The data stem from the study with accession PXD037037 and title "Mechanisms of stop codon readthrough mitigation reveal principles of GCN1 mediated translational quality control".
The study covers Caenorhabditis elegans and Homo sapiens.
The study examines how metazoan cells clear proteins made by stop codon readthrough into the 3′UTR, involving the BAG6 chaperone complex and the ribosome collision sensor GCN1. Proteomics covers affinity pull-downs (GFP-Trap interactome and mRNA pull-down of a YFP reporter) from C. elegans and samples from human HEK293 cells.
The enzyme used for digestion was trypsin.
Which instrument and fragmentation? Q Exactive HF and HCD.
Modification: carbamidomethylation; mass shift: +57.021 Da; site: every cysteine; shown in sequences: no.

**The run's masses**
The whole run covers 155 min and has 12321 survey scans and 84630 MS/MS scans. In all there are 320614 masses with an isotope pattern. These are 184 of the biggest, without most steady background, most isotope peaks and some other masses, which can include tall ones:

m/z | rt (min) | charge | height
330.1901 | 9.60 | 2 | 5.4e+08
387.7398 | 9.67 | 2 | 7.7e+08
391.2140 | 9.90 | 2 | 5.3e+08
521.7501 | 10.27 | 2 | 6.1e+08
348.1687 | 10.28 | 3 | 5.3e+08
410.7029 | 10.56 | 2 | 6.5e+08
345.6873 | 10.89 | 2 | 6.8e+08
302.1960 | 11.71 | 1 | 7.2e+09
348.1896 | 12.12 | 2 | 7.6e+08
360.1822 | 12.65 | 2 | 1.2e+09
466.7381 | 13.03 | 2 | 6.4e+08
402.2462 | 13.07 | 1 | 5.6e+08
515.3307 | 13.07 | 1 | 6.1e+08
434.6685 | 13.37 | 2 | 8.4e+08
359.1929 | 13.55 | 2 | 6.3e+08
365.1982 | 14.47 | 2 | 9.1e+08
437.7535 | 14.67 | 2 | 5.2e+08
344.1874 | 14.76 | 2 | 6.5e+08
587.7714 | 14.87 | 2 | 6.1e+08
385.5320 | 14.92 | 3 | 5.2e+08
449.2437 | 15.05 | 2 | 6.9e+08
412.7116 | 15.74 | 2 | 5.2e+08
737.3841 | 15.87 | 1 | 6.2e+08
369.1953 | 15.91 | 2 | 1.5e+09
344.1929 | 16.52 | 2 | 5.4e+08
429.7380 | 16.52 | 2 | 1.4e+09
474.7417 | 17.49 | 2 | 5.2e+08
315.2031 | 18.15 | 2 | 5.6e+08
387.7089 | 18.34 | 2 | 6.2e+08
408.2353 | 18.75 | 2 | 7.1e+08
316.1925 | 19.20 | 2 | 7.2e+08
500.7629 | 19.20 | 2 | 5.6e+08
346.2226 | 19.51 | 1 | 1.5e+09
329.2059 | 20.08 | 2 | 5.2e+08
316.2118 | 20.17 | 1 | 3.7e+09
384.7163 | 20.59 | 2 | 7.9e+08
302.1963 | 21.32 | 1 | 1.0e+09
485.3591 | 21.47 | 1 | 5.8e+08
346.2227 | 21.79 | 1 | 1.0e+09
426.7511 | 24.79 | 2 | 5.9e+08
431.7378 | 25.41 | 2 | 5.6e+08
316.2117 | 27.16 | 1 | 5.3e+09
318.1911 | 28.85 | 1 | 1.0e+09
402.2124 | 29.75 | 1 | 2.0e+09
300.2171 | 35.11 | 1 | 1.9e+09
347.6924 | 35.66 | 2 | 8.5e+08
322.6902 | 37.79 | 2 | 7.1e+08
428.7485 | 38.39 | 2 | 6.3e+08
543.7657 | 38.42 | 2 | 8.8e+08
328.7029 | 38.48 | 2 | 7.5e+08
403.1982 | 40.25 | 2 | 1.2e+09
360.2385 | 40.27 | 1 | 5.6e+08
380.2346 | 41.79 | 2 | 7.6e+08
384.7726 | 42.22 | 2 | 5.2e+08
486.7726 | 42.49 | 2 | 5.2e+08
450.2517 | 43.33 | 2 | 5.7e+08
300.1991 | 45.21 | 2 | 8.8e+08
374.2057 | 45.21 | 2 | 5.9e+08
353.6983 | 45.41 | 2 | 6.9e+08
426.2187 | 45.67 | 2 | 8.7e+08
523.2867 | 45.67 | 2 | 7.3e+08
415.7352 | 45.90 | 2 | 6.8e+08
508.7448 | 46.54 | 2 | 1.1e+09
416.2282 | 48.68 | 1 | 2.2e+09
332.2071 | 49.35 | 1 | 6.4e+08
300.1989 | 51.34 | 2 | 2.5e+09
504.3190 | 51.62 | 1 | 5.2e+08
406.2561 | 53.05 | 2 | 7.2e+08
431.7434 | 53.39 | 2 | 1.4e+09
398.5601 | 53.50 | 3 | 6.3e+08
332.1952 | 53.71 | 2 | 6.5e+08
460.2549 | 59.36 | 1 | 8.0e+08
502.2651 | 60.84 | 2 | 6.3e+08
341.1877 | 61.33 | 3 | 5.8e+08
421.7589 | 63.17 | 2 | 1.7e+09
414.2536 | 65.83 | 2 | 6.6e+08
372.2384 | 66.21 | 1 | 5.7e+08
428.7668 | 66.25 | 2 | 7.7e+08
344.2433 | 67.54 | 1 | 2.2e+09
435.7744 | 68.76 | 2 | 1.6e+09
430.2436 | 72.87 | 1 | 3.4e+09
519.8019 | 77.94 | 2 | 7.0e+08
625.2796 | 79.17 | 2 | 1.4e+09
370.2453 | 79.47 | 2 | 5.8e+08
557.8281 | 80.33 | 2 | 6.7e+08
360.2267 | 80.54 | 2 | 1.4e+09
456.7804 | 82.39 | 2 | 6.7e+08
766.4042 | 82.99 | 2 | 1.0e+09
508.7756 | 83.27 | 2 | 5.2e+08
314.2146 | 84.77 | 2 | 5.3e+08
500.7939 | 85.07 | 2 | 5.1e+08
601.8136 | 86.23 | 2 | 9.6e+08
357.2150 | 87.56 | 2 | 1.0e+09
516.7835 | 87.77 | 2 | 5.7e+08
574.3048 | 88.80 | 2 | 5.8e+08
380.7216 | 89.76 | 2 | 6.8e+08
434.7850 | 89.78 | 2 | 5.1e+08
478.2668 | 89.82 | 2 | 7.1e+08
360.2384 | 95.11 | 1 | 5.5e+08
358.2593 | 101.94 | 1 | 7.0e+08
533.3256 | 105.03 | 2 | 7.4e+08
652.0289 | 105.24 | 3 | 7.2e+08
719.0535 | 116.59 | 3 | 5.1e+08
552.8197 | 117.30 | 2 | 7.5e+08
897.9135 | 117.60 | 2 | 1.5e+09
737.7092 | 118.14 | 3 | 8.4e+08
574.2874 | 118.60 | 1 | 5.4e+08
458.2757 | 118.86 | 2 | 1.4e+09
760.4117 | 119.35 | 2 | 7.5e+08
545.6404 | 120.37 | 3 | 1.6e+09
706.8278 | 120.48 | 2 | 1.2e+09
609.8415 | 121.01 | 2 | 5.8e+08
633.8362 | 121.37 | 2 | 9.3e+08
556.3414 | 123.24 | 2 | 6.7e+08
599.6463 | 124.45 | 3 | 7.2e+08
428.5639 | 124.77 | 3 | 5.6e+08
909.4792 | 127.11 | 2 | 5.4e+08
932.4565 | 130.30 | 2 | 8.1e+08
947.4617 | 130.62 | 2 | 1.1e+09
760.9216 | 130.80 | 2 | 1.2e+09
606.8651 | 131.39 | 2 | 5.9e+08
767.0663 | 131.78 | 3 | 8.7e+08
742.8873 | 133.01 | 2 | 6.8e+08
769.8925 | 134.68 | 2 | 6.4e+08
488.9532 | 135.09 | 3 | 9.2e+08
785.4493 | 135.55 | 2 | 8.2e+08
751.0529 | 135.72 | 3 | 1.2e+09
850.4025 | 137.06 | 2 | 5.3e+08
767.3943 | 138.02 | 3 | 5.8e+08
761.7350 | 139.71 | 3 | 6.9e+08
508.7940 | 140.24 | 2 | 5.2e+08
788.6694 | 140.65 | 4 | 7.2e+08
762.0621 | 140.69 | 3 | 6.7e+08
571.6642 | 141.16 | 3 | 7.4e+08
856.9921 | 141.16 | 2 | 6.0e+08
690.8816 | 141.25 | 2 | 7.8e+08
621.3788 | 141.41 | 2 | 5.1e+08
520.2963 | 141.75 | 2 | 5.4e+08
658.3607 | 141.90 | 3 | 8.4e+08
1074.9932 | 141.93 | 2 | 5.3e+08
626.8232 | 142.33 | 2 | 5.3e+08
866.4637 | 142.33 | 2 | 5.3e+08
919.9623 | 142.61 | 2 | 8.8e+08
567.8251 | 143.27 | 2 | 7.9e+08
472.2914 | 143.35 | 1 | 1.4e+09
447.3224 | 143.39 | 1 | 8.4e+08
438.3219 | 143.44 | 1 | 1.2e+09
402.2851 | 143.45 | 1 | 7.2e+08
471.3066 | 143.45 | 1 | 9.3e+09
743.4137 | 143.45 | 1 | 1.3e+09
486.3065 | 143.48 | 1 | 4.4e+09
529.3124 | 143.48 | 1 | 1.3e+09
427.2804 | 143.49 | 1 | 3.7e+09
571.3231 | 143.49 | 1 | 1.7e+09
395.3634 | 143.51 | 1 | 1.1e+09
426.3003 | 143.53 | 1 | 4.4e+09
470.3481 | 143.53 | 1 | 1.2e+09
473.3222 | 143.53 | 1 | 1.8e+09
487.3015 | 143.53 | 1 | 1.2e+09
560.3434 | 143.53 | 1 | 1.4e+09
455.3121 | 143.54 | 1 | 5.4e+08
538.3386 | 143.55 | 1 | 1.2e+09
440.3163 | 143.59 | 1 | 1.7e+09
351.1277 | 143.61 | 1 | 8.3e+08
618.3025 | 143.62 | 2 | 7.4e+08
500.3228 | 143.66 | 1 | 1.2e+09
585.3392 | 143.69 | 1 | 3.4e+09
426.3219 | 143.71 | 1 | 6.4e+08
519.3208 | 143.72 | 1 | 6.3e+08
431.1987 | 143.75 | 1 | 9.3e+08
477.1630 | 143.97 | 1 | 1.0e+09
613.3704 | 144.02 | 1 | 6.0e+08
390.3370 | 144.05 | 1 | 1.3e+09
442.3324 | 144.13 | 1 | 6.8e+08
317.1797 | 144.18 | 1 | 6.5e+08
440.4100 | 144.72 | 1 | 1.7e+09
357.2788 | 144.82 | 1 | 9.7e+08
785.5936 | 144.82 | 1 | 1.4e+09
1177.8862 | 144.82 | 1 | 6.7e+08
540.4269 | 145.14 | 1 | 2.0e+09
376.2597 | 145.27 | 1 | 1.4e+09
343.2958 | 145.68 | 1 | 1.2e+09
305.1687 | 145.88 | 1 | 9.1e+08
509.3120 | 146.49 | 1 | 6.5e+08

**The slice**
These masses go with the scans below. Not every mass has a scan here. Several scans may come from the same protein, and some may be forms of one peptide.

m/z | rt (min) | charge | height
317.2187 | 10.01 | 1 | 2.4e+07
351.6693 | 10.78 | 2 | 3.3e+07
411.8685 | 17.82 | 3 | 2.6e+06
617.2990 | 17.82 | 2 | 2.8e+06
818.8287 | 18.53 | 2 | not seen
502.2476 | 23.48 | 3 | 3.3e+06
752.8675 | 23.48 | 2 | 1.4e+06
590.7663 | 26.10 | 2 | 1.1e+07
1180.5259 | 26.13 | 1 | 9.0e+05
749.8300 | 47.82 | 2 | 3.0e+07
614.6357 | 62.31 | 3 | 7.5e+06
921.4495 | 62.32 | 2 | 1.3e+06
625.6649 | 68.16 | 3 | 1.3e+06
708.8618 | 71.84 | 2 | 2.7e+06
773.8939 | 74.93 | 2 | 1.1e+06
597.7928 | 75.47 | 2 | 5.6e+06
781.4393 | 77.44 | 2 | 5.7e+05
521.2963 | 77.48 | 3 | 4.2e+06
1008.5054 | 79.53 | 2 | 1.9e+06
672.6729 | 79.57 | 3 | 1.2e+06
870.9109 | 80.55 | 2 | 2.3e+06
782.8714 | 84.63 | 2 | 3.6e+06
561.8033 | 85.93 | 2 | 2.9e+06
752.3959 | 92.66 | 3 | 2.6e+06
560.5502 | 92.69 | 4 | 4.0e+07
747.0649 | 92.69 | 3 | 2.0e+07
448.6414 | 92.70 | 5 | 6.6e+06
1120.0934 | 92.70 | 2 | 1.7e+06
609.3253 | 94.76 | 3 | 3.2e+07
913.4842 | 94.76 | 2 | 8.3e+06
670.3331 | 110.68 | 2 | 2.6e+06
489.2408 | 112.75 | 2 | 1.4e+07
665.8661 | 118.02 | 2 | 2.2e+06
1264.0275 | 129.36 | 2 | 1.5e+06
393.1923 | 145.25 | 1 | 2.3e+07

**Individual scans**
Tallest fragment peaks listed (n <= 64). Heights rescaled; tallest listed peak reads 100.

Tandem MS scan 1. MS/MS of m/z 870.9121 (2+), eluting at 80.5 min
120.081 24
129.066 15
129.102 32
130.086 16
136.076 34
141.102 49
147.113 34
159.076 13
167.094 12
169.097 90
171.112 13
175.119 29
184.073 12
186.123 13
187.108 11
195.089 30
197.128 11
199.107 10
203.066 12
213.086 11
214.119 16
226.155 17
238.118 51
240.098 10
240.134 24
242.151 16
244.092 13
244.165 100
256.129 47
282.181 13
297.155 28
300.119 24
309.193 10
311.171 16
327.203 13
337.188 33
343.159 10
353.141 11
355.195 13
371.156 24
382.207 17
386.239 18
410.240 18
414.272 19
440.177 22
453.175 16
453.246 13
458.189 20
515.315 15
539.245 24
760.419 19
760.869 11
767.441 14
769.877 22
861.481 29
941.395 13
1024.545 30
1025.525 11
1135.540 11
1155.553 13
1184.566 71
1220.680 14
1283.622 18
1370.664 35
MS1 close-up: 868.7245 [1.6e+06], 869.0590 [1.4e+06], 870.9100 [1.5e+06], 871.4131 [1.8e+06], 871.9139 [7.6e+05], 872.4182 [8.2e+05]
Assigned peaks: 129.102 (y1-H2O), 130.086 (y1-NH3), 136.076 (imm. Y), 141.102 (int(PA-CO)), 147.113 (y1), 159.076 (int(AS)), 169.097 (int(PA)), 171.112 (int(GL)), 187.108 (int(SV)), 203.066 (b2), 213.086 (int(DP)), 226.155 (y2-H2O), 238.118 (int(PAS-H2O)), 244.165 (y2), 256.129 (int(PAS)), 300.119 (b3), 343.159 (a4), 353.141 (b4-H2O), 355.195 (int(PASV)), 371.156 (b4), 414.272 (y4), 440.177 (b5-H2O), 458.189 (b5), 515.315 (y5), 539.245 (b6-H2O), 760.419 (y8), 760.869 (y15-H2O++), 769.877 (y15++), 1184.566 (y11), 1283.622 (y12), 1370.664 (y13)
Sequence: SDPASVCYTSGTTGLPK 99%

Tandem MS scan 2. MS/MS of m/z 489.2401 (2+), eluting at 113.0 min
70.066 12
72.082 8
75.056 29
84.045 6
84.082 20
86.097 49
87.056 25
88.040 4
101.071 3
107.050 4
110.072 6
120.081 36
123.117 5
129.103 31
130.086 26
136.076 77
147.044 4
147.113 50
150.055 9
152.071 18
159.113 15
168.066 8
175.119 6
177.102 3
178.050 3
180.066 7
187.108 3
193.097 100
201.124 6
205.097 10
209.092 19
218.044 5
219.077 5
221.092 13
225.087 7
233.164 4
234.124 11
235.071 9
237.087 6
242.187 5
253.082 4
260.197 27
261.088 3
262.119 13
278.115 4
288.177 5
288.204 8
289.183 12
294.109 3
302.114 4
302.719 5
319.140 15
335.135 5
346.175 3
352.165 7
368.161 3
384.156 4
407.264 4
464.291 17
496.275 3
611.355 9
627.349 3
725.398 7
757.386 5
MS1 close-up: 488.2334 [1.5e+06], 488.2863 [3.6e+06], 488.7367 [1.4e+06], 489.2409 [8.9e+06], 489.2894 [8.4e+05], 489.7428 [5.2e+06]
Assigned peaks: 84.082 (imm. K-NH3), 86.097 (imm. L/I), 87.056 (imm. N), 129.103 (y1-H2O), 130.086 (y1-NH3), 136.076 (imm. Y), 147.113 (y1), 187.108 (y2-NH3), 193.097 (a2), 221.092 (b2), 335.135 (b3), 757.386 (y6)
Sequence: YGNYLYGK 80%

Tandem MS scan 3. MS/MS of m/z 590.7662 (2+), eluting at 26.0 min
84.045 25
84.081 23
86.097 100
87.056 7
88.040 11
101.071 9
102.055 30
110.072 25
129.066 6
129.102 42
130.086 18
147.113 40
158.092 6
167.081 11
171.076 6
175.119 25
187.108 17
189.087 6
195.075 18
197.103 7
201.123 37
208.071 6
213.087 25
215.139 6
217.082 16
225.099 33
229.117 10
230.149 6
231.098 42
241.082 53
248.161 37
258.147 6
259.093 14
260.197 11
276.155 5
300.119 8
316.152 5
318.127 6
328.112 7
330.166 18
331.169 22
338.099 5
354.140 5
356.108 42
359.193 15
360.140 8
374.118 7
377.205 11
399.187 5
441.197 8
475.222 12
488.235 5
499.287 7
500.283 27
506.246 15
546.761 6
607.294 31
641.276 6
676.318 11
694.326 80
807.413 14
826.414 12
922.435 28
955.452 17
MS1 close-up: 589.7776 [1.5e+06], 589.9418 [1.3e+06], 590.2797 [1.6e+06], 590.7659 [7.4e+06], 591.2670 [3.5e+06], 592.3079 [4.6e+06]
Assigned peaks: 84.045 (imm. E-H2O), 84.081 (imm. K-NH3), 86.097 (imm. L/I), 88.040 (imm. D), 102.055 (a1), 129.102 (y1-H2O), 130.086 (y1-NH3), 147.113 (y1), 171.076 (int(ST-H2O)), 189.087 (int(ST)), 201.123 (int(LS)), 229.117 (int(DL)), 230.149 (y2-H2O), 231.098 (a2), 241.082 (b2-H2O), 248.161 (y2), 259.093 (b2), 300.119 (int(STE-H2O)), 316.152 (int(DLS)), 318.127 (int(STE)), 356.108 (b3-H2O), 359.193 (y3-H2O), 360.140 (int(TEE)), 374.118 (b3), 377.205 (y3), 488.235 (y4-H2O), 506.246 (y4), 607.294 (y5), 676.318 (y6-H2O), 694.326 (y6), 807.413 (y7), 922.435 (y8)
Sequence: EEDLSTEETK 99%

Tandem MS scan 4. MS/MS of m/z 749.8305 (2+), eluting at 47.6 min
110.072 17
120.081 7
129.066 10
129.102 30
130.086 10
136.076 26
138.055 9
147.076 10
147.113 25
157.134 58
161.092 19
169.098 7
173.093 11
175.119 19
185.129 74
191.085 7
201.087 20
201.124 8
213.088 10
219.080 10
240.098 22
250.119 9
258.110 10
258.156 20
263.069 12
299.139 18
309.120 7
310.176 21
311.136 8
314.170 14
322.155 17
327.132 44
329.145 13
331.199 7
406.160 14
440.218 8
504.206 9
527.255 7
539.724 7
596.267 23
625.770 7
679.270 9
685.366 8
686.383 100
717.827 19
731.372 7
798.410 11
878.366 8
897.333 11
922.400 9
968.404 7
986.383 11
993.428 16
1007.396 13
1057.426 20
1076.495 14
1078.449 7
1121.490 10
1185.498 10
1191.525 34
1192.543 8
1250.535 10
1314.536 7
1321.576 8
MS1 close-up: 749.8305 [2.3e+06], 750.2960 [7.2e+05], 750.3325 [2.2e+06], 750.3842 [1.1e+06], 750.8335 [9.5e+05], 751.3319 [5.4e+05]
Assigned peaks: 136.076 (imm. Y), 157.134 (a2), 161.092 (y2), 185.129 (b2), 311.136 (int(AEQ-H2O)), 314.170 (b3), 329.145 (int(AEQ)), 596.267 (b10++), 717.827 (precursor-CH4SO++), 798.410 (b7), 986.383 (y8), 993.428 (y9-CH4SO), 1057.426 (y9), 1076.495 (b9), 1121.490 (y10-CH4SO), 1191.525 (b10), 1250.535 (y11-CH4SO), 1314.536 (y11)
Sequence: LAEQAERYDDM[+15.9949]AA 99%

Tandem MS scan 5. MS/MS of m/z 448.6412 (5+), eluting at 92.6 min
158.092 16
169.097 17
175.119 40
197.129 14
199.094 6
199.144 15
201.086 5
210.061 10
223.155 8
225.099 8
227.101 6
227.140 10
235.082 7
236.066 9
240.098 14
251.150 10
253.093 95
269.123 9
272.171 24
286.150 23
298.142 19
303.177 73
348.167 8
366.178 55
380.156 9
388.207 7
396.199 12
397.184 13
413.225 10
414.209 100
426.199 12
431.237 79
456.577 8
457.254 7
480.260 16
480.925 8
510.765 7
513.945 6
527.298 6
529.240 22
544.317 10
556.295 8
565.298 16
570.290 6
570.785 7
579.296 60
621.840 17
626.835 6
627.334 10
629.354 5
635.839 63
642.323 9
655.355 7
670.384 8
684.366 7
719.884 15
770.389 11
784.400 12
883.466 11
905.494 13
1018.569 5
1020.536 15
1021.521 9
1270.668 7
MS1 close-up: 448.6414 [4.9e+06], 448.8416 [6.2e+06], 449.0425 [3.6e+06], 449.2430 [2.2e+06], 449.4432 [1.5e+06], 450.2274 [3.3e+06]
Assigned peaks: 158.092 (y1-NH3), 169.097 (int(PA)), 175.119 (y1), 201.086 (int(AE)), 223.155 (int(HI-CO)), 225.099 (a2), 235.082 (b2-H2O), 251.150 (int(HI)), 253.093 (b2), 286.150 (y2-NH3), 298.142 (int(PAE)), 303.177 (y2), 348.167 (b3-H2O), 366.178 (b3), 388.207 (int(LHH)), 413.225 (y3-H2O), 414.209 (y3-NH3), 426.199 (int(PAEQ)), 431.237 (y3), 456.577 (b11+++), 480.260 (b12+++), 510.765 (b8++), 527.298 (y4-NH3), 529.240 (b4), 544.317 (y4), 570.290 (b9-H2O++), 570.785 (b9-NH3++), 579.296 (b9++), 626.835 (b10-H2O++), 635.839 (b10++), 642.323 (b5), 655.355 (y5-NH3), 684.366 (b11++), 719.884 (b12++), 770.389 (b6), 784.400 (b13++), 883.466 (b7), 1020.536 (b8), 1270.668 (b10)
Sequence: DHIYLQLHHLPAEQLQQR 99%

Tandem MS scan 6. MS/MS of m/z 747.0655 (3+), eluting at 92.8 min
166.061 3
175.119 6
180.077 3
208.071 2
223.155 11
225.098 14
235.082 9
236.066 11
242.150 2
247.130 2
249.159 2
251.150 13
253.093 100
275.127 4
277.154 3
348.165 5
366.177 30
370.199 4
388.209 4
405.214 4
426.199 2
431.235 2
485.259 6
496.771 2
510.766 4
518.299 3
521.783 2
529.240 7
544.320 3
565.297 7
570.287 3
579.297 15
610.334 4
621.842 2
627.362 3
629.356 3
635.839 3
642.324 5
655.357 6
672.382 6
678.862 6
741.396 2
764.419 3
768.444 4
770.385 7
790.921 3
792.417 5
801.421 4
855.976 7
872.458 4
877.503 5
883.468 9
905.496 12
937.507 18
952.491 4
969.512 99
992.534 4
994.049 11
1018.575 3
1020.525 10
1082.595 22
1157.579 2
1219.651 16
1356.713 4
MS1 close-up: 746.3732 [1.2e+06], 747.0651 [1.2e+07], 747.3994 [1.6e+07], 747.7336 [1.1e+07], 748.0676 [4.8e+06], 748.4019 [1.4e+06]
Same neutral mass as scan 5, in a different charge state and at about the same time. The peaks in common include that scan's b7, b8, b8++, b9++, b10++, y1, y3 and y4.
Assigned peaks: 175.119 (y1), 223.155 (int(HI-CO)), 225.098 (a2), 235.082 (b2-H2O), 242.150 (int(LQ)), 247.130 (int(HH-CO)), 249.159 (int(IY-CO)), 251.150 (int(HI)), 253.093 (b2), 275.127 (int(HH)), 277.154 (int(IY)), 348.165 (b3-H2O), 366.177 (b3), 388.209 (int(LHH)), 405.214 (int(YLQ)), 426.199 (int(PAEQ)), 431.235 (y3), 485.259 (y8++), 510.766 (b8++), 518.299 (int(IYLQ)), 529.240 (b4), 544.320 (y4), 570.287 (b9-H2O++), 579.297 (b9++), 610.334 (y10++), 635.839 (b10++), 642.324 (b5), 655.357 (y5-NH3), 672.382 (y5), 678.862 (y11++), 770.385 (b6), 790.921 (y13-NH3++), 801.421 (y6), 855.976 (y14++), 872.458 (y7), 883.468 (b7), 937.507 (y15++), 952.491 (y8-NH3), 969.512 (y8), 992.534 (a8), 994.049 (y16++), 1020.525 (b8), 1082.595 (y9), 1157.579 (b9), 1219.651 (y10), 1356.713 (y11)
Sequence: DHIYLQLHHLPAEQLQQR 99%

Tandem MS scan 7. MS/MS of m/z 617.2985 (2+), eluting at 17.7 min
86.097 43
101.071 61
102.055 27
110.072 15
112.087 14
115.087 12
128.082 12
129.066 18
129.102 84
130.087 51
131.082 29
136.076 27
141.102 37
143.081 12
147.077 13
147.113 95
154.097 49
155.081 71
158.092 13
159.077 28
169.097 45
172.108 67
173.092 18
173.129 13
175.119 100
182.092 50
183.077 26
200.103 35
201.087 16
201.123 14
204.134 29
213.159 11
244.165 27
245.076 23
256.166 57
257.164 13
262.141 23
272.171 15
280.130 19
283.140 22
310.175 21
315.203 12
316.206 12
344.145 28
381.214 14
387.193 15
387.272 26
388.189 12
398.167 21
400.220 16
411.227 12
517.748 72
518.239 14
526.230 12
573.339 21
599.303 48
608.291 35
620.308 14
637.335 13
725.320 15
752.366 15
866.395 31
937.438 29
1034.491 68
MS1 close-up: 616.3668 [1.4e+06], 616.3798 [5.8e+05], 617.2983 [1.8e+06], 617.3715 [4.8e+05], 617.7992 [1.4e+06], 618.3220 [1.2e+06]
Assigned peaks: 101.071 (a1), 129.102 (y1-H2O), 130.087 (y1-NH3), 136.076 (imm. Y), 147.113 (y1), 172.108 (a2), 182.092 (b2-H2O), 183.077 (b2-NH3), 200.103 (b2), 280.130 (b3-NH3), 283.140 (int(PAN)), 310.175 (y2), 381.214 (y3), 398.167 (int(PAND)), 517.748 (y9++), 608.291 (precursor-H2O++), 620.308 (y5-NH3), 637.335 (y5), 725.320 (b7), 752.366 (y6), 866.395 (y7), 937.438 (y8), 1034.491 (y9)
Sequence: QAPANDQQAYK 99%

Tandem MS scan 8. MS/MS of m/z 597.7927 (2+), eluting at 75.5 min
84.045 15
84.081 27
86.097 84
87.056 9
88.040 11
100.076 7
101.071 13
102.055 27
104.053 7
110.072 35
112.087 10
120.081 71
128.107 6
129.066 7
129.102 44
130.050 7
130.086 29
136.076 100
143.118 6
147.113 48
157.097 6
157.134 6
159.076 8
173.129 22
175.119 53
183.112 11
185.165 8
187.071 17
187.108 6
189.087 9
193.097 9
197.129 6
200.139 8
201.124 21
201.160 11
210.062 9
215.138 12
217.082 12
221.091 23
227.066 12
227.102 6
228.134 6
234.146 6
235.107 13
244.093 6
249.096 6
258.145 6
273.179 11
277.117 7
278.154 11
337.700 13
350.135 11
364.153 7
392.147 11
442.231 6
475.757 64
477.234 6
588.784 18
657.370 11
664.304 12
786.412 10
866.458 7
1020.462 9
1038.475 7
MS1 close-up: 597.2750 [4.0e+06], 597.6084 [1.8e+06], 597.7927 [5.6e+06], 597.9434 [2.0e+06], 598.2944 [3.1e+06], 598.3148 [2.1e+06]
Assigned peaks: 84.045 (imm. E-H2O), 86.097 (imm. L/I), 88.040 (imm. D), 102.055 (a1), 112.087 (imm. R-NH3), 120.081 (imm. F), 130.050 (b1), 175.119 (y1), 217.082 (a2), 227.066 (b2-H2O), 273.179 (y4++), 337.700 (y5++), 364.153 (a3), 392.147 (b3), 475.757 (y7++), 588.784 (precursor-H2O++), 657.370 (y5-NH3), 786.412 (y6-NH3), 1020.462 (b8)
Sequence: [+42.0106]-SDFEETIRR 98%

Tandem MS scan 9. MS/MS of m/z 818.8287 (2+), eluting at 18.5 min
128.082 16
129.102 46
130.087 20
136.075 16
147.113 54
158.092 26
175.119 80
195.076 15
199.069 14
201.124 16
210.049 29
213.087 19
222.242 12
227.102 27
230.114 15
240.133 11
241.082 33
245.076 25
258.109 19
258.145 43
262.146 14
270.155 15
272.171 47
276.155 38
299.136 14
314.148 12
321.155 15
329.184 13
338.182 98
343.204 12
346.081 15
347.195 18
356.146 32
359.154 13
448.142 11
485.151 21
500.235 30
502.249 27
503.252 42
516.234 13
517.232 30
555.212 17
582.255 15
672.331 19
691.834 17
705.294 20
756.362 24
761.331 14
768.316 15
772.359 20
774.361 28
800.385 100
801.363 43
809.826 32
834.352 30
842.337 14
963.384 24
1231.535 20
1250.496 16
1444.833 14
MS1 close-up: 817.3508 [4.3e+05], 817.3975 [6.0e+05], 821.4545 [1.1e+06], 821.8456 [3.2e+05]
Assigned peaks: 129.102 (y1-H2O), 130.087 (y1-NH3), 147.113 (y1), 230.114 (a2), 241.082 (b2-NH3), 258.109 (b2), 258.145 (y2-H2O), 276.155 (y2), 329.184 (y3-H2O), 347.195 (y3), 359.154 (a3), 485.151 (b4-NH3), 555.212 (b5-H2O), 705.294 (y6), 809.826 (precursor-H2O++), 834.352 (y7), 963.384 (y8), 1250.496 (y11)
Sequence: QEEDATEEDENAEK 98%

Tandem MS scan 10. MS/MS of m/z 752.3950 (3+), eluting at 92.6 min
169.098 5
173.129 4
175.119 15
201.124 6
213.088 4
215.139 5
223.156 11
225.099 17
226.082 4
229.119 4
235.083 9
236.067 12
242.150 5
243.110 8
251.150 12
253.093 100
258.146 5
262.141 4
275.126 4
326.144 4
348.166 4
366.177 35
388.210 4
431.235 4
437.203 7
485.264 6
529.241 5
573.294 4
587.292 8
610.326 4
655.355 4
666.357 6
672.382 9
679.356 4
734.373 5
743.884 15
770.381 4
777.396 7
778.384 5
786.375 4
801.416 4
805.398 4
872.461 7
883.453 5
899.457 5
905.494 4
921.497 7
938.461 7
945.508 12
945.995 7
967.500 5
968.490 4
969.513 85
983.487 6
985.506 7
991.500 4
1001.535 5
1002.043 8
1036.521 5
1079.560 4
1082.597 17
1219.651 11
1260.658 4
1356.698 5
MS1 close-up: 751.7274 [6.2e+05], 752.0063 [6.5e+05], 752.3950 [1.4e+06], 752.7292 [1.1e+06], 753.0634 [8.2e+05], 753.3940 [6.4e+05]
Assigned peaks: no ion series assigned
Sequence: unassigned

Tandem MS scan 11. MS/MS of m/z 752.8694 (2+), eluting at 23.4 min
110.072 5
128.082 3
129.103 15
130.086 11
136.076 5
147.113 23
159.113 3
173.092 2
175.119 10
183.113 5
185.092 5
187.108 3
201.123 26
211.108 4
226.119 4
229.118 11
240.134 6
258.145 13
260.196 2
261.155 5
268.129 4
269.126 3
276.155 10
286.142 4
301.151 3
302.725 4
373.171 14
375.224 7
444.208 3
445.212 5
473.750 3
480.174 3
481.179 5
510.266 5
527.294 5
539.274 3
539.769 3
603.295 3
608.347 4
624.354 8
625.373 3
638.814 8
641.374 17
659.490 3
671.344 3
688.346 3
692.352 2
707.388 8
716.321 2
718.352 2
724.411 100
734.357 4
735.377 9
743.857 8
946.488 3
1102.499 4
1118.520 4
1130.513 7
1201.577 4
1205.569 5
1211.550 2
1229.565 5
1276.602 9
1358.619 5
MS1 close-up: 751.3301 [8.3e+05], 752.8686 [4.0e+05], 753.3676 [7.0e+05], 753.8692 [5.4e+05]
Assigned peaks: 129.103 (y1-H2O), 130.086 (y1-NH3), 147.113 (y1), 201.123 (a2), 211.108 (b2-H2O), 229.118 (b2), 258.145 (y2-H2O), 276.155 (y2), 301.151 (int(NSV)), 375.224 (y3), 444.208 (b5), 473.750 (y8++), 603.295 (y11++), 638.814 (y12++), 688.346 (y13++), 743.857 (precursor-H2O++), 946.488 (y8), 1130.513 (b11), 1201.577 (a12), 1205.569 (y11), 1211.550 (b12-H2O), 1229.565 (b12), 1276.602 (y12), 1358.619 (b13)
Sequence: EVASGDDRNSVVEK 99%

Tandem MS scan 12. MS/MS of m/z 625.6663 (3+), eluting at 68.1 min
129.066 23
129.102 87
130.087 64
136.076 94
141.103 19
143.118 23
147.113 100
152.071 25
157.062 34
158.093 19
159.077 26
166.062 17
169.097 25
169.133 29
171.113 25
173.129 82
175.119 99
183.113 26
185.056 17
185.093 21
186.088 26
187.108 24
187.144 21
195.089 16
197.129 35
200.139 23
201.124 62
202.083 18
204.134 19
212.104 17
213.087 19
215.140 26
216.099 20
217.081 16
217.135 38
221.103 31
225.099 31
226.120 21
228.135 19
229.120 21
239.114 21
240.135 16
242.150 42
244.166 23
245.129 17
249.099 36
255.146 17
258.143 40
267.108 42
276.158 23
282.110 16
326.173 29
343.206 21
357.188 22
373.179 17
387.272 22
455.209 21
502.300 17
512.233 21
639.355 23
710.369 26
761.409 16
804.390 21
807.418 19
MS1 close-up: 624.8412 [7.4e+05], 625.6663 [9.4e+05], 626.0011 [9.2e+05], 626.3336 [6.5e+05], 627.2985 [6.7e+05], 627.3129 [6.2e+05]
Assigned peaks: 129.066 (b2), 158.093 (y1-NH3), 175.119 (y1), 242.150 (b3), 387.272 (y3), 502.300 (y4), 639.355 (y5), 807.418 (y7-NH3)
Sequence: GAILTHGSLSNNAHDIVR 90%

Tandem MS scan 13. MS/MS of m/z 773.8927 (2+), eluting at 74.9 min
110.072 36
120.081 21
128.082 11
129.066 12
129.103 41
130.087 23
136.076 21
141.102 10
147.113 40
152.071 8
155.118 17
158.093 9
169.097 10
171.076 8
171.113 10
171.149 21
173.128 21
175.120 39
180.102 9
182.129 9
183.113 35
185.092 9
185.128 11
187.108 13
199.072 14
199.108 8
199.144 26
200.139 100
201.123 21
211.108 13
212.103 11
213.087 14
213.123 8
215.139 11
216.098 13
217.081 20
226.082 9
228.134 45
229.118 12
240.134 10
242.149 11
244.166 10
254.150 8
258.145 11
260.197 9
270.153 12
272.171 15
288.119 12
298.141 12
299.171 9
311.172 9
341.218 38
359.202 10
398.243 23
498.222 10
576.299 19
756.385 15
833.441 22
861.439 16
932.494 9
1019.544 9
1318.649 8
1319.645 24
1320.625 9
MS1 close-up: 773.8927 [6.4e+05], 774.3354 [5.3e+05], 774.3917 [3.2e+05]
Assigned peaks: 129.103 (y1-H2O), 130.087 (y1-NH3), 147.113 (y1), 200.139 (a2), 211.108 (b2-NH3), 228.134 (b2), 242.149 (int(AAV)), 258.145 (y2-H2O), 288.119 (int(SEA)), 298.141 (b3-NH3), 498.222 (b5-NH3), 756.385 (b8), 861.439 (y8), 1318.649 (y13), 1319.645 (y13 isotope)
Sequence: QVSEAAVAASELNEK picked at isotope +1 40%

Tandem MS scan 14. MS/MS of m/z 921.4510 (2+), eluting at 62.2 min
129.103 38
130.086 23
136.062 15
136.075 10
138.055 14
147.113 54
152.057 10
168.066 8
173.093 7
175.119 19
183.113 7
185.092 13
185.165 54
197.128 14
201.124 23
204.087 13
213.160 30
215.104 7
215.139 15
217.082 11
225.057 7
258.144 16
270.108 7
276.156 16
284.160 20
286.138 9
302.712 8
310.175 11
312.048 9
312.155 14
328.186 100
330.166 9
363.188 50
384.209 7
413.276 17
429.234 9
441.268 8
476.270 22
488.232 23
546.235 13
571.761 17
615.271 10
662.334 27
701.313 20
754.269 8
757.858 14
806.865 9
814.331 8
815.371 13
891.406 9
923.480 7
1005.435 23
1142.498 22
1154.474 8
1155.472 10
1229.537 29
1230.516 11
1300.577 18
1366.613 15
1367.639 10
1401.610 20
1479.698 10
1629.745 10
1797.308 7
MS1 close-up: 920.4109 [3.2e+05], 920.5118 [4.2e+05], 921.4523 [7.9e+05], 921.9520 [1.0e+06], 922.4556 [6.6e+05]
Assigned peaks: 129.103 (y1-H2O), 130.086 (y1-NH3), 147.113 (y1), 173.093 (int(TA)), 183.113 (int(IS-H2O)), 185.165 (a2), 197.128 (int(IT-H2O)), 201.124 (int(IS)), 213.160 (b2), 215.104 (int(VD)), 215.139 (int(IT)), 217.082 (int(SE)), 258.144 (y2-H2O), 276.156 (y2), 310.175 (b3-H2O), 312.155 (int(DIT-H2O)), 328.186 (b3), 330.166 (int(DIT)), 363.188 (y3), 413.276 (a4), 429.234 (int(VDIT)), 441.268 (b4), 476.270 (y4), 571.761 (y10++), 615.271 (y11++), 662.334 (y6), 701.313 (y13++), 757.858 (y14++), 806.865 (y15-NH3++), 815.371 (y15++), 891.406 (y8), 1005.435 (y9), 1142.498 (y10), 1229.537 (y11), 1300.577 (y12), 1366.613 (b13), 1401.610 (y13), 1479.698 (b14), 1629.745 (y15)
Sequence: LVDITASHNNDGEISEK 99%

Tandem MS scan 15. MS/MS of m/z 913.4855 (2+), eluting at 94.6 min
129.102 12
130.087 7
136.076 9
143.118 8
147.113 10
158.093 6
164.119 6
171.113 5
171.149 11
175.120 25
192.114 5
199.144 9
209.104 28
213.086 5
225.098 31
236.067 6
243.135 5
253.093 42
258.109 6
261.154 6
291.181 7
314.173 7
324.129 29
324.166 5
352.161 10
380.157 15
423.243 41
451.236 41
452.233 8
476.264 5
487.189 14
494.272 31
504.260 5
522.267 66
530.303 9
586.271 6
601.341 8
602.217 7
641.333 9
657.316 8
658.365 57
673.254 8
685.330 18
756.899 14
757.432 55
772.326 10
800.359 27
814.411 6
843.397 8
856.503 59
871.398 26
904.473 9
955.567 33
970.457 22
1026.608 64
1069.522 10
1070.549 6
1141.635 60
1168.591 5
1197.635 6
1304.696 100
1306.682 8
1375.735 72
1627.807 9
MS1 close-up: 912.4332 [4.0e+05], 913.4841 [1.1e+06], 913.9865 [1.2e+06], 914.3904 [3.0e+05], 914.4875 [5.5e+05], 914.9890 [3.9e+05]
Assigned peaks: 136.076 (imm. Y), 143.118 (int(AV-CO)), 158.093 (y1-NH3), 171.113 (int(AV)), 171.149 (a2), 175.120 (y1), 199.144 (b2), 209.104 (int(HA)), 225.098 (int(DH-CO)), 253.093 (int(DH)), 314.173 (b3), 324.129 (int(DHA)), 352.161 (int(VDH)), 451.236 (b4), 494.272 (a5), 504.260 (b5-H2O), 522.267 (b5), 530.303 (y6), 601.341 (y7), 641.333 (y8-NH3), 658.365 (y8), 685.330 (b6), 756.899 (y16++), 757.432 (y9), 800.359 (b7), 814.411 (y17++), 843.397 (a8), 856.503 (y10), 871.398 (b8), 904.473 (precursor-H2O++), 955.567 (y11), 970.457 (b9), 1026.608 (y12), 1069.522 (b10), 1141.635 (y13), 1168.591 (b11), 1304.696 (y14), 1375.735 (y15), 1627.807 (y17)
Sequence: VVDHAYDAVVVGAGGAGLR 99%

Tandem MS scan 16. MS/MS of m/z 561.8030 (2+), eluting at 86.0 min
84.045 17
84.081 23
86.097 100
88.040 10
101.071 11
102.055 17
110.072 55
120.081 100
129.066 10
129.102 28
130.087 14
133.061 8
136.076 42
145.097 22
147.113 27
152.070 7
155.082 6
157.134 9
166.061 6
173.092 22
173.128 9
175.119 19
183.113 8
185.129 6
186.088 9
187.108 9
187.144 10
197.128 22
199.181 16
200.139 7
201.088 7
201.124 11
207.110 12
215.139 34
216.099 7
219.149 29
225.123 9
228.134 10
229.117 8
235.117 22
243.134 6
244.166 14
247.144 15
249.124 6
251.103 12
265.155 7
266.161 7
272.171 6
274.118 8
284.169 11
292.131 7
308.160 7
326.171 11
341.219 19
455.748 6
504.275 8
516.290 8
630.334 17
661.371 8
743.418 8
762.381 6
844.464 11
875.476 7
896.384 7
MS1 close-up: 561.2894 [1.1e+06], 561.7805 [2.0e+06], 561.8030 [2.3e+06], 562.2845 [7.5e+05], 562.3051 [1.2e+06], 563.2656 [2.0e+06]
Assigned peaks: 84.081 (imm. K-NH3), 120.081 (imm. F), 129.102 (y1-H2O), 130.087 (y1-NH3), 147.113 (y1), 207.110 (a2), 274.118 (b3-H2O), 292.131 (b3), 661.371 (y6), 743.418 (y7-NH3)
Sequence: FSGAVVAMNVK 90%

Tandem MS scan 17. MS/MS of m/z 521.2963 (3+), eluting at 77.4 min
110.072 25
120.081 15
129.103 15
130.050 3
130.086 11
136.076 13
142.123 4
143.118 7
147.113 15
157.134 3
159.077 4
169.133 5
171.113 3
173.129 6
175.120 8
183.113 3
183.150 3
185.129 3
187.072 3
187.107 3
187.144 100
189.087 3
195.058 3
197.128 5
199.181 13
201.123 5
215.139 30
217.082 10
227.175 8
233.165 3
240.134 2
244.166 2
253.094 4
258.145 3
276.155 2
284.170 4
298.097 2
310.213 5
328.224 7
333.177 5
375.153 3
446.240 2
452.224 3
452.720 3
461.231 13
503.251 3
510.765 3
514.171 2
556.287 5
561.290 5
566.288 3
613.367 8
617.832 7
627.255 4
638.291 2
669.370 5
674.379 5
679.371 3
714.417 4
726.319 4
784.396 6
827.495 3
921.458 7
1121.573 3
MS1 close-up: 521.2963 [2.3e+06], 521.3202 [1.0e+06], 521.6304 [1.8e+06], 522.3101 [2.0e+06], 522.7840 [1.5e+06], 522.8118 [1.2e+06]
Assigned peaks: 110.072 (imm. H), 129.103 (y1-H2O), 130.086 (y1-NH3), 143.118 (int(IG-CO)), 147.113 (y1), 159.077 (int(GT)), 171.113 (int(IG)), 173.129 (int(TV-CO)), 183.113 (int(TV-H2O)), 187.144 (a2), 197.128 (b2-H2O), 199.181 (int(II-CO)), 201.123 (int(TV)), 215.139 (b2), 227.175 (int(II)), 253.094 (int(HD)), 284.170 (y2), 310.213 (b3-H2O), 328.224 (b3), 452.224 (y8-H2O++), 452.720 (y8-NH3++), 461.231 (y8++), 510.765 (y9++), 556.287 (y5), 561.290 (y10++), 617.832 (y11++), 669.370 (y6), 674.379 (y12++), 784.396 (y7), 921.458 (y8), 1121.573 (y10)
Sequence: TIILTVHDIGTNHK 99%

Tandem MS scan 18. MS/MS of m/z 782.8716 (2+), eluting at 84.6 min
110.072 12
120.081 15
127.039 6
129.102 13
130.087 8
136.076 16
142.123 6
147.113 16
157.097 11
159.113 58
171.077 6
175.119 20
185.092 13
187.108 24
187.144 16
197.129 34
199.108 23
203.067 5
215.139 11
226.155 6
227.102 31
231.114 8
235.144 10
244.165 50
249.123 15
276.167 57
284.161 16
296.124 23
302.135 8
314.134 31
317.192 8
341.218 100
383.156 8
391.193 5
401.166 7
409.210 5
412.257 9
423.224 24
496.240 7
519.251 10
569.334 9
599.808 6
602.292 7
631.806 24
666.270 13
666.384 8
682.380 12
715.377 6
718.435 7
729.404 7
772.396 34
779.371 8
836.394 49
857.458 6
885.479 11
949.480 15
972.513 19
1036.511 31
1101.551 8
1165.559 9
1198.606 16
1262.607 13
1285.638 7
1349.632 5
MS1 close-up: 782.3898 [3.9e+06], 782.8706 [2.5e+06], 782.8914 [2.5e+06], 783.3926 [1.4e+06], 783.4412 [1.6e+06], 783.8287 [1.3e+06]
Assigned peaks: 120.081 (imm. F), 129.102 (y1-H2O), 130.087 (y1-NH3), 147.113 (y1), 159.113 (a2), 187.108 (b2), 226.155 (y2-H2O), 244.165 (y2), 302.135 (b3), 341.218 (y3), 412.257 (y4), 729.404 (y7), 857.458 (y8)
Sequence: SVDSDGFQGM[+15.9949]LAPPK 99%
Probable co-eluting peptide: LTSPESLGLM[+15.9949]QDTR, charge 2, m/z 782.39; its peaks: 175.119 (y1), 215.139 (b2), 276.167 (y2), 391.193 (y3), 519.251 (y4), 779.371 (y6), 836.394 (y7), 949.480 (y8), 1036.511 (y9), 1165.559 (y10), 1262.607 (y11), 1349.632 (y12)

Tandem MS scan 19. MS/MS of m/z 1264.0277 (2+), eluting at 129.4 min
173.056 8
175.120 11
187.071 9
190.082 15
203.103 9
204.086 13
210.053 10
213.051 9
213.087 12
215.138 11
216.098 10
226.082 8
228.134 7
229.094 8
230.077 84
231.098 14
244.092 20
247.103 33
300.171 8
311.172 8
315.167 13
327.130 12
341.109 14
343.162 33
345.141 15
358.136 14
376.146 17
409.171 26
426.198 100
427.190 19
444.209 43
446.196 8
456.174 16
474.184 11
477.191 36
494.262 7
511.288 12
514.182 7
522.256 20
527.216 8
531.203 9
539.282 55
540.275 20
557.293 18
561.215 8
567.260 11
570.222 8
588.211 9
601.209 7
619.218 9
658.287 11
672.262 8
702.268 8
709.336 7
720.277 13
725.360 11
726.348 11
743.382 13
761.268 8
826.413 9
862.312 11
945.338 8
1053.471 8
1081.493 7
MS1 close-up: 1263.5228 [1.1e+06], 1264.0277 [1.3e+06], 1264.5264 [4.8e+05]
Assigned peaks: 173.056 (y2-NH3), 187.071 (int(DA)), 190.082 (y2), 203.103 (int(ET-CO)), 213.051 (b2-NH3), 213.087 (int(ET-H2O)), 215.138 (int(LT)), 216.098 (int(NE-CO)), 226.082 (int(NE-H2O)), 228.134 (int(NL)), 229.094 (y3-H2O), 230.077 (b2), 231.098 (int(ET)), 244.092 (int(NE)), 247.103 (y3), 300.171 (int(LW)), 315.167 (a3), 327.130 (int(NET-H2O)), 343.162 (b3), 345.141 (int(NET)), 358.136 (y4-H2O), 376.146 (y4), 426.198 (b4-H2O), 444.209 (b4), 474.184 (int(NETE)), 477.191 (y5), 539.282 (b5-H2O), 557.293 (b5), 702.268 (y7-H2O), 720.277 (y7), 725.360 (b6-H2O), 726.348 (b6-NH3), 826.413 (b7-H2O)
Sequence: DNLTLWTSDAATDDTDANETEGGN picked at isotope +1 90%

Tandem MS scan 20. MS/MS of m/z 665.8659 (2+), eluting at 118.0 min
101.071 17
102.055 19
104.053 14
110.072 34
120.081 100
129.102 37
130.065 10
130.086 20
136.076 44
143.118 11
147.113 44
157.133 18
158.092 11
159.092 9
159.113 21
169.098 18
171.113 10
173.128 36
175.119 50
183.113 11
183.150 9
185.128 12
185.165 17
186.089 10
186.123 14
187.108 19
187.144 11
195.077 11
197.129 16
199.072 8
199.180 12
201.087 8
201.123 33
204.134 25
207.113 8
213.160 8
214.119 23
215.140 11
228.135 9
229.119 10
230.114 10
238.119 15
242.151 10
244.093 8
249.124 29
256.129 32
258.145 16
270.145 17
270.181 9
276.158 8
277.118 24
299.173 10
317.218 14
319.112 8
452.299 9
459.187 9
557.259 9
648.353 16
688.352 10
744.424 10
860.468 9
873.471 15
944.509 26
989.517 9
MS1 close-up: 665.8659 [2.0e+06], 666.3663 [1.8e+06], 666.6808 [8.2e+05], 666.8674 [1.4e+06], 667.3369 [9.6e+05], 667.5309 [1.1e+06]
Assigned peaks: 102.055 (imm. E), 129.102 (y1-H2O), 130.086 (y1-NH3), 147.113 (y1), 159.113 (a2), 169.098 (b2-H2O), 186.123 (y2-H2O), 187.108 (b2), 204.134 (y2), 242.151 (int(AIG)), 256.129 (b3-H2O), 299.173 (int(LNA)), 317.218 (y3), 744.424 (y7), 873.471 (y8), 944.509 (y9)
Sequence: VSSLAEELNAIGK 99%

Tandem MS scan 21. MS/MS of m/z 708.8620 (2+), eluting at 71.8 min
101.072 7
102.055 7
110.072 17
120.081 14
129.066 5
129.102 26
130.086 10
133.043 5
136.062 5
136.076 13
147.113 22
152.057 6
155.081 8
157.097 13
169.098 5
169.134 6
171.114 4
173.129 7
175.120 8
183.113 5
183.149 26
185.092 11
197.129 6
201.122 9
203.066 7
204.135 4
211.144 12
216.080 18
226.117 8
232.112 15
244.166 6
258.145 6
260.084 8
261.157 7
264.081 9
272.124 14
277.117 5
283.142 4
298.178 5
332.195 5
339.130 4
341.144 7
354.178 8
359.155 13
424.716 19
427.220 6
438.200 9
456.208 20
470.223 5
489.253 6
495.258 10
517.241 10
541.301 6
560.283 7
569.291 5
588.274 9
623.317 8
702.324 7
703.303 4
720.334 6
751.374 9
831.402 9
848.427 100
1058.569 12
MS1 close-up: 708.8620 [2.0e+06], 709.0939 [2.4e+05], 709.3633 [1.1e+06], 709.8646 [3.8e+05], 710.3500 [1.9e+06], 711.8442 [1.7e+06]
Assigned peaks: 101.072 (int(GA-CO)), 129.066 (int(GA)), 129.102 (a2), 130.086 (y1-NH3), 136.076 (imm. Y), 147.113 (y1), 155.081 (int(PG)), 157.097 (b2), 183.149 (int(PI-CO)), 185.092 (int(SP)), 203.066 (int(DS)), 211.144 (int(PI)), 226.117 (int(PGA)), 261.157 (y2), 272.124 (b3), 283.142 (int(PGAG)), 298.178 (int(SPI)), 332.195 (y3), 341.144 (b4-H2O), 354.178 (int(PGAGA)), 359.155 (b4), 424.716 (y9++), 438.200 (b5-H2O), 456.208 (b5), 495.258 (y4), 517.241 (int(PGAGAY)), 541.301 (a6), 569.291 (b6), 623.317 (y6), 751.374 (y8), 831.402 (y9-NH3), 848.427 (y9), 1058.569 (y11)
Sequence: VGDSPIPGAGAYANK 99%

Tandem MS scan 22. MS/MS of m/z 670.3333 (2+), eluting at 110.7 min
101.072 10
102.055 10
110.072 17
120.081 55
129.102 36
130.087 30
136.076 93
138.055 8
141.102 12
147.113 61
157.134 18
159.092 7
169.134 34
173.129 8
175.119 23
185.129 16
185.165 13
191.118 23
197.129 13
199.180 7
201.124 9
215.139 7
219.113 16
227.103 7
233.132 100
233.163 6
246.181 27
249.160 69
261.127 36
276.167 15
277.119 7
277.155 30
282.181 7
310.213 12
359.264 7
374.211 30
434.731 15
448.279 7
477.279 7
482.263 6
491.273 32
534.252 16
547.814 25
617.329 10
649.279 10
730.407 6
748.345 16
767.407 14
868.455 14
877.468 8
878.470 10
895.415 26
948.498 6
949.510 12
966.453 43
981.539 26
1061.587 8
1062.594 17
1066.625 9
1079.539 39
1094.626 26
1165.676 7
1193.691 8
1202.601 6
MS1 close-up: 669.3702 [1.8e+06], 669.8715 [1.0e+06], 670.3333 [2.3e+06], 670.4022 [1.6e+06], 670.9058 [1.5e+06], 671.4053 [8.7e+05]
Assigned peaks: 102.055 (imm. E), 120.081 (imm. F), 175.119 (y1), 197.129 (b2-CH4SO), 233.132 (a2), 261.127 (b2), 276.167 (y2), 310.213 (b3-CH4SO), 374.211 (b3), 534.252 (y4), 649.279 (y5), 748.345 (y6), 895.415 (y7), 966.453 (y8), 1079.539 (y9)
Sequence: M[+15.9949]ILAFVDEETR 99%
Probable co-eluting peptide: YILASNLDSTLK, charge 2, m/z 669.37; its peaks: 147.113 (y1), 277.155 (b2), 448.279 (y4), 877.468 (y8), 948.498 (y9), 1061.587 (y10)

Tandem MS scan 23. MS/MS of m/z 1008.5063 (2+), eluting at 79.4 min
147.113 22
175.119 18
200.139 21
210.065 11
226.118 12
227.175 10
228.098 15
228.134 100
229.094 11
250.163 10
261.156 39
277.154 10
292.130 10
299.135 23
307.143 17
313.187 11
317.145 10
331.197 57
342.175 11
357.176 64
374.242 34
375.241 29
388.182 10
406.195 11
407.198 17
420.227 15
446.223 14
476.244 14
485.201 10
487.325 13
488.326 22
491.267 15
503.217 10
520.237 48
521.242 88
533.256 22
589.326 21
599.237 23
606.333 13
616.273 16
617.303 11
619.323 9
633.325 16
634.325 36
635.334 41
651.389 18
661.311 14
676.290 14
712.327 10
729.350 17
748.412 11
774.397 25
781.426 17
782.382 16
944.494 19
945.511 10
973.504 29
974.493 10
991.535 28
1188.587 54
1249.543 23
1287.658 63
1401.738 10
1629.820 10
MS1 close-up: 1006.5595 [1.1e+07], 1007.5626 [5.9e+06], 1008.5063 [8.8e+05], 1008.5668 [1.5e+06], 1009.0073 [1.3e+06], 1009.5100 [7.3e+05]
Assigned peaks: 147.113 (y1), 228.098 (b3-H2O), 299.135 (b4-H2O), 313.187 (y3-H2O), 317.145 (b4), 331.197 (y3), 342.175 (int(NNI)), 388.182 (b5), 446.223 (y4), 485.201 (b6-NH3), 533.256 (y5), 599.237 (b7-NH3), 616.273 (b7), 661.311 (y6), 712.327 (b8-NH3), 729.350 (b8), 774.397 (y7), 1188.587 (y11), 1287.658 (y12)
Sequence: ASSAANNIVSQAQLQSDPSK 99%

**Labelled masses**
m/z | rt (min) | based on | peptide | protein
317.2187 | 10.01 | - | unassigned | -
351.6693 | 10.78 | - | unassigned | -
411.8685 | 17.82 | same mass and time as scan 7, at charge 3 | QAPANDQQAYK | spig-9
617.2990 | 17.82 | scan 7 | QAPANDQQAYK | spig-9
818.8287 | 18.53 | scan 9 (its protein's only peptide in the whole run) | QEEDATEEDENAEK | Homeobox protein cut-like (A7DTF5) (rests on one peptide)
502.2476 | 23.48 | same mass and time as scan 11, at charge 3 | EVASGDDRNSVVEK | ftt-2
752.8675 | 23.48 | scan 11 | EVASGDDRNSVVEK | ftt-2
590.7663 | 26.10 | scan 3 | EEDLSTEETK | R04B3.2
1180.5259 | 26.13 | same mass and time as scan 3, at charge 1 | EEDLSTEETK | R04B3.2
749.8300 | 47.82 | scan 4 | LAEQAERYDDM[+15.9949]AA | ftt-2 (or a close relative)
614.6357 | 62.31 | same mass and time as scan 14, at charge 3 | LVDITASHNNDGEISEK | spig-9
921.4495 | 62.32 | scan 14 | LVDITASHNNDGEISEK | spig-9
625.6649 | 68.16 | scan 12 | GAILTHGSLSNNAHDIVR | acs-11
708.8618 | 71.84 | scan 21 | VGDSPIPGAGAYANK | R04B3.2
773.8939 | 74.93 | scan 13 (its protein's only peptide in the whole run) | QVSEAAVAASELNEK picked at isotope +1 (only a guess) | Homeobox protein cut-like (A7DTF5), if the peptide is right (rests on one peptide)
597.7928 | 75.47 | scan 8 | [+42.0106]-SDFEETIRR | dyrb-1
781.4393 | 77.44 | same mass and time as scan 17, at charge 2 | TIILTVHDIGTNHK | ZK1073.1
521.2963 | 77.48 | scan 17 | TIILTVHDIGTNHK | ZK1073.1
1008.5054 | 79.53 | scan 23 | ASSAANNIVSQAQLQSDPSK | acs-11
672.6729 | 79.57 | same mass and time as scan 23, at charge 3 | ASSAANNIVSQAQLQSDPSK | acs-11
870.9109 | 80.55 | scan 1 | SDPASVCYTSGTTGLPK | acs-11
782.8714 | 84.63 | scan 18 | SVDSDGFQGM[+15.9949]LAPPK | rpa-2
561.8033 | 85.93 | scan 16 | FSGAVVAMNVK | R04B3.2
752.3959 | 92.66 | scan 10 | unassigned | -
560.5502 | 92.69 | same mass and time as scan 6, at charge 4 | DHIYLQLHHLPAEQLQQR | sdha-1
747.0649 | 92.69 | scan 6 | DHIYLQLHHLPAEQLQQR | sdha-1
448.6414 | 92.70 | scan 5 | DHIYLQLHHLPAEQLQQR | sdha-1
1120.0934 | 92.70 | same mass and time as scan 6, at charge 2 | DHIYLQLHHLPAEQLQQR | sdha-1
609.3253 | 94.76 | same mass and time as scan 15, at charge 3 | VVDHAYDAVVVGAGGAGLR | sdha-1
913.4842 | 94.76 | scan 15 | VVDHAYDAVVVGAGGAGLR | sdha-1
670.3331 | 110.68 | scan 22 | M[+15.9949]ILAFVDEETR | csq-1
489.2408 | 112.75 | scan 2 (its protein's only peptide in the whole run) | YGNYLYGK (uncertain) | vps-11, if the peptide is right (rests on one peptide)
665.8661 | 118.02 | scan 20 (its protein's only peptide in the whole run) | VSSLAEELNAIGK | rabr-2 (rests on one peptide)
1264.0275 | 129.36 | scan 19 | DNLTLWTSDAATDDTDANETEGGN picked at isotope +1 | ftt-2
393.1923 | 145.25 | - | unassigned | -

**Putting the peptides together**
- Scans 1, 12 and 23: 3 peptides of Fatty Acid CoA Synthetase family (acs-11, Q20264). These scans cover residues 18-37 and 165-199 of its 505 residues.
- Scans 3, 16 and 21: 3 peptides of Putative N(4)-(beta-N-acetylglucosaminyl)-L-asparaginase (R04B3.2, Q21697). These scans cover residues 141-150, 241-255 and 305-315 of its 363 residues.
- Scans 4, 11 and 19: 3 peptides of 14-3-3-like protein 2 (ftt-2, Q20655). These scans cover residues 14-26, 133-146 and 225-248 of its 248 residues. 1 of the peptides could also come from a close relative.
- Scans 5, 6 and 15: 2 peptides of Succinate dehydrogenase [ubiquinone] flavoprotein subunit, mitochondrial (sdha-1, Q09508). These scans cover residues 38-56 and 343-360 of its 646 residues.
- Scans 7 and 14: 2 peptides of Minor capsid protein (spig-9, Q20724). These scans cover residues 44-60 and 79-89 of its 114 residues.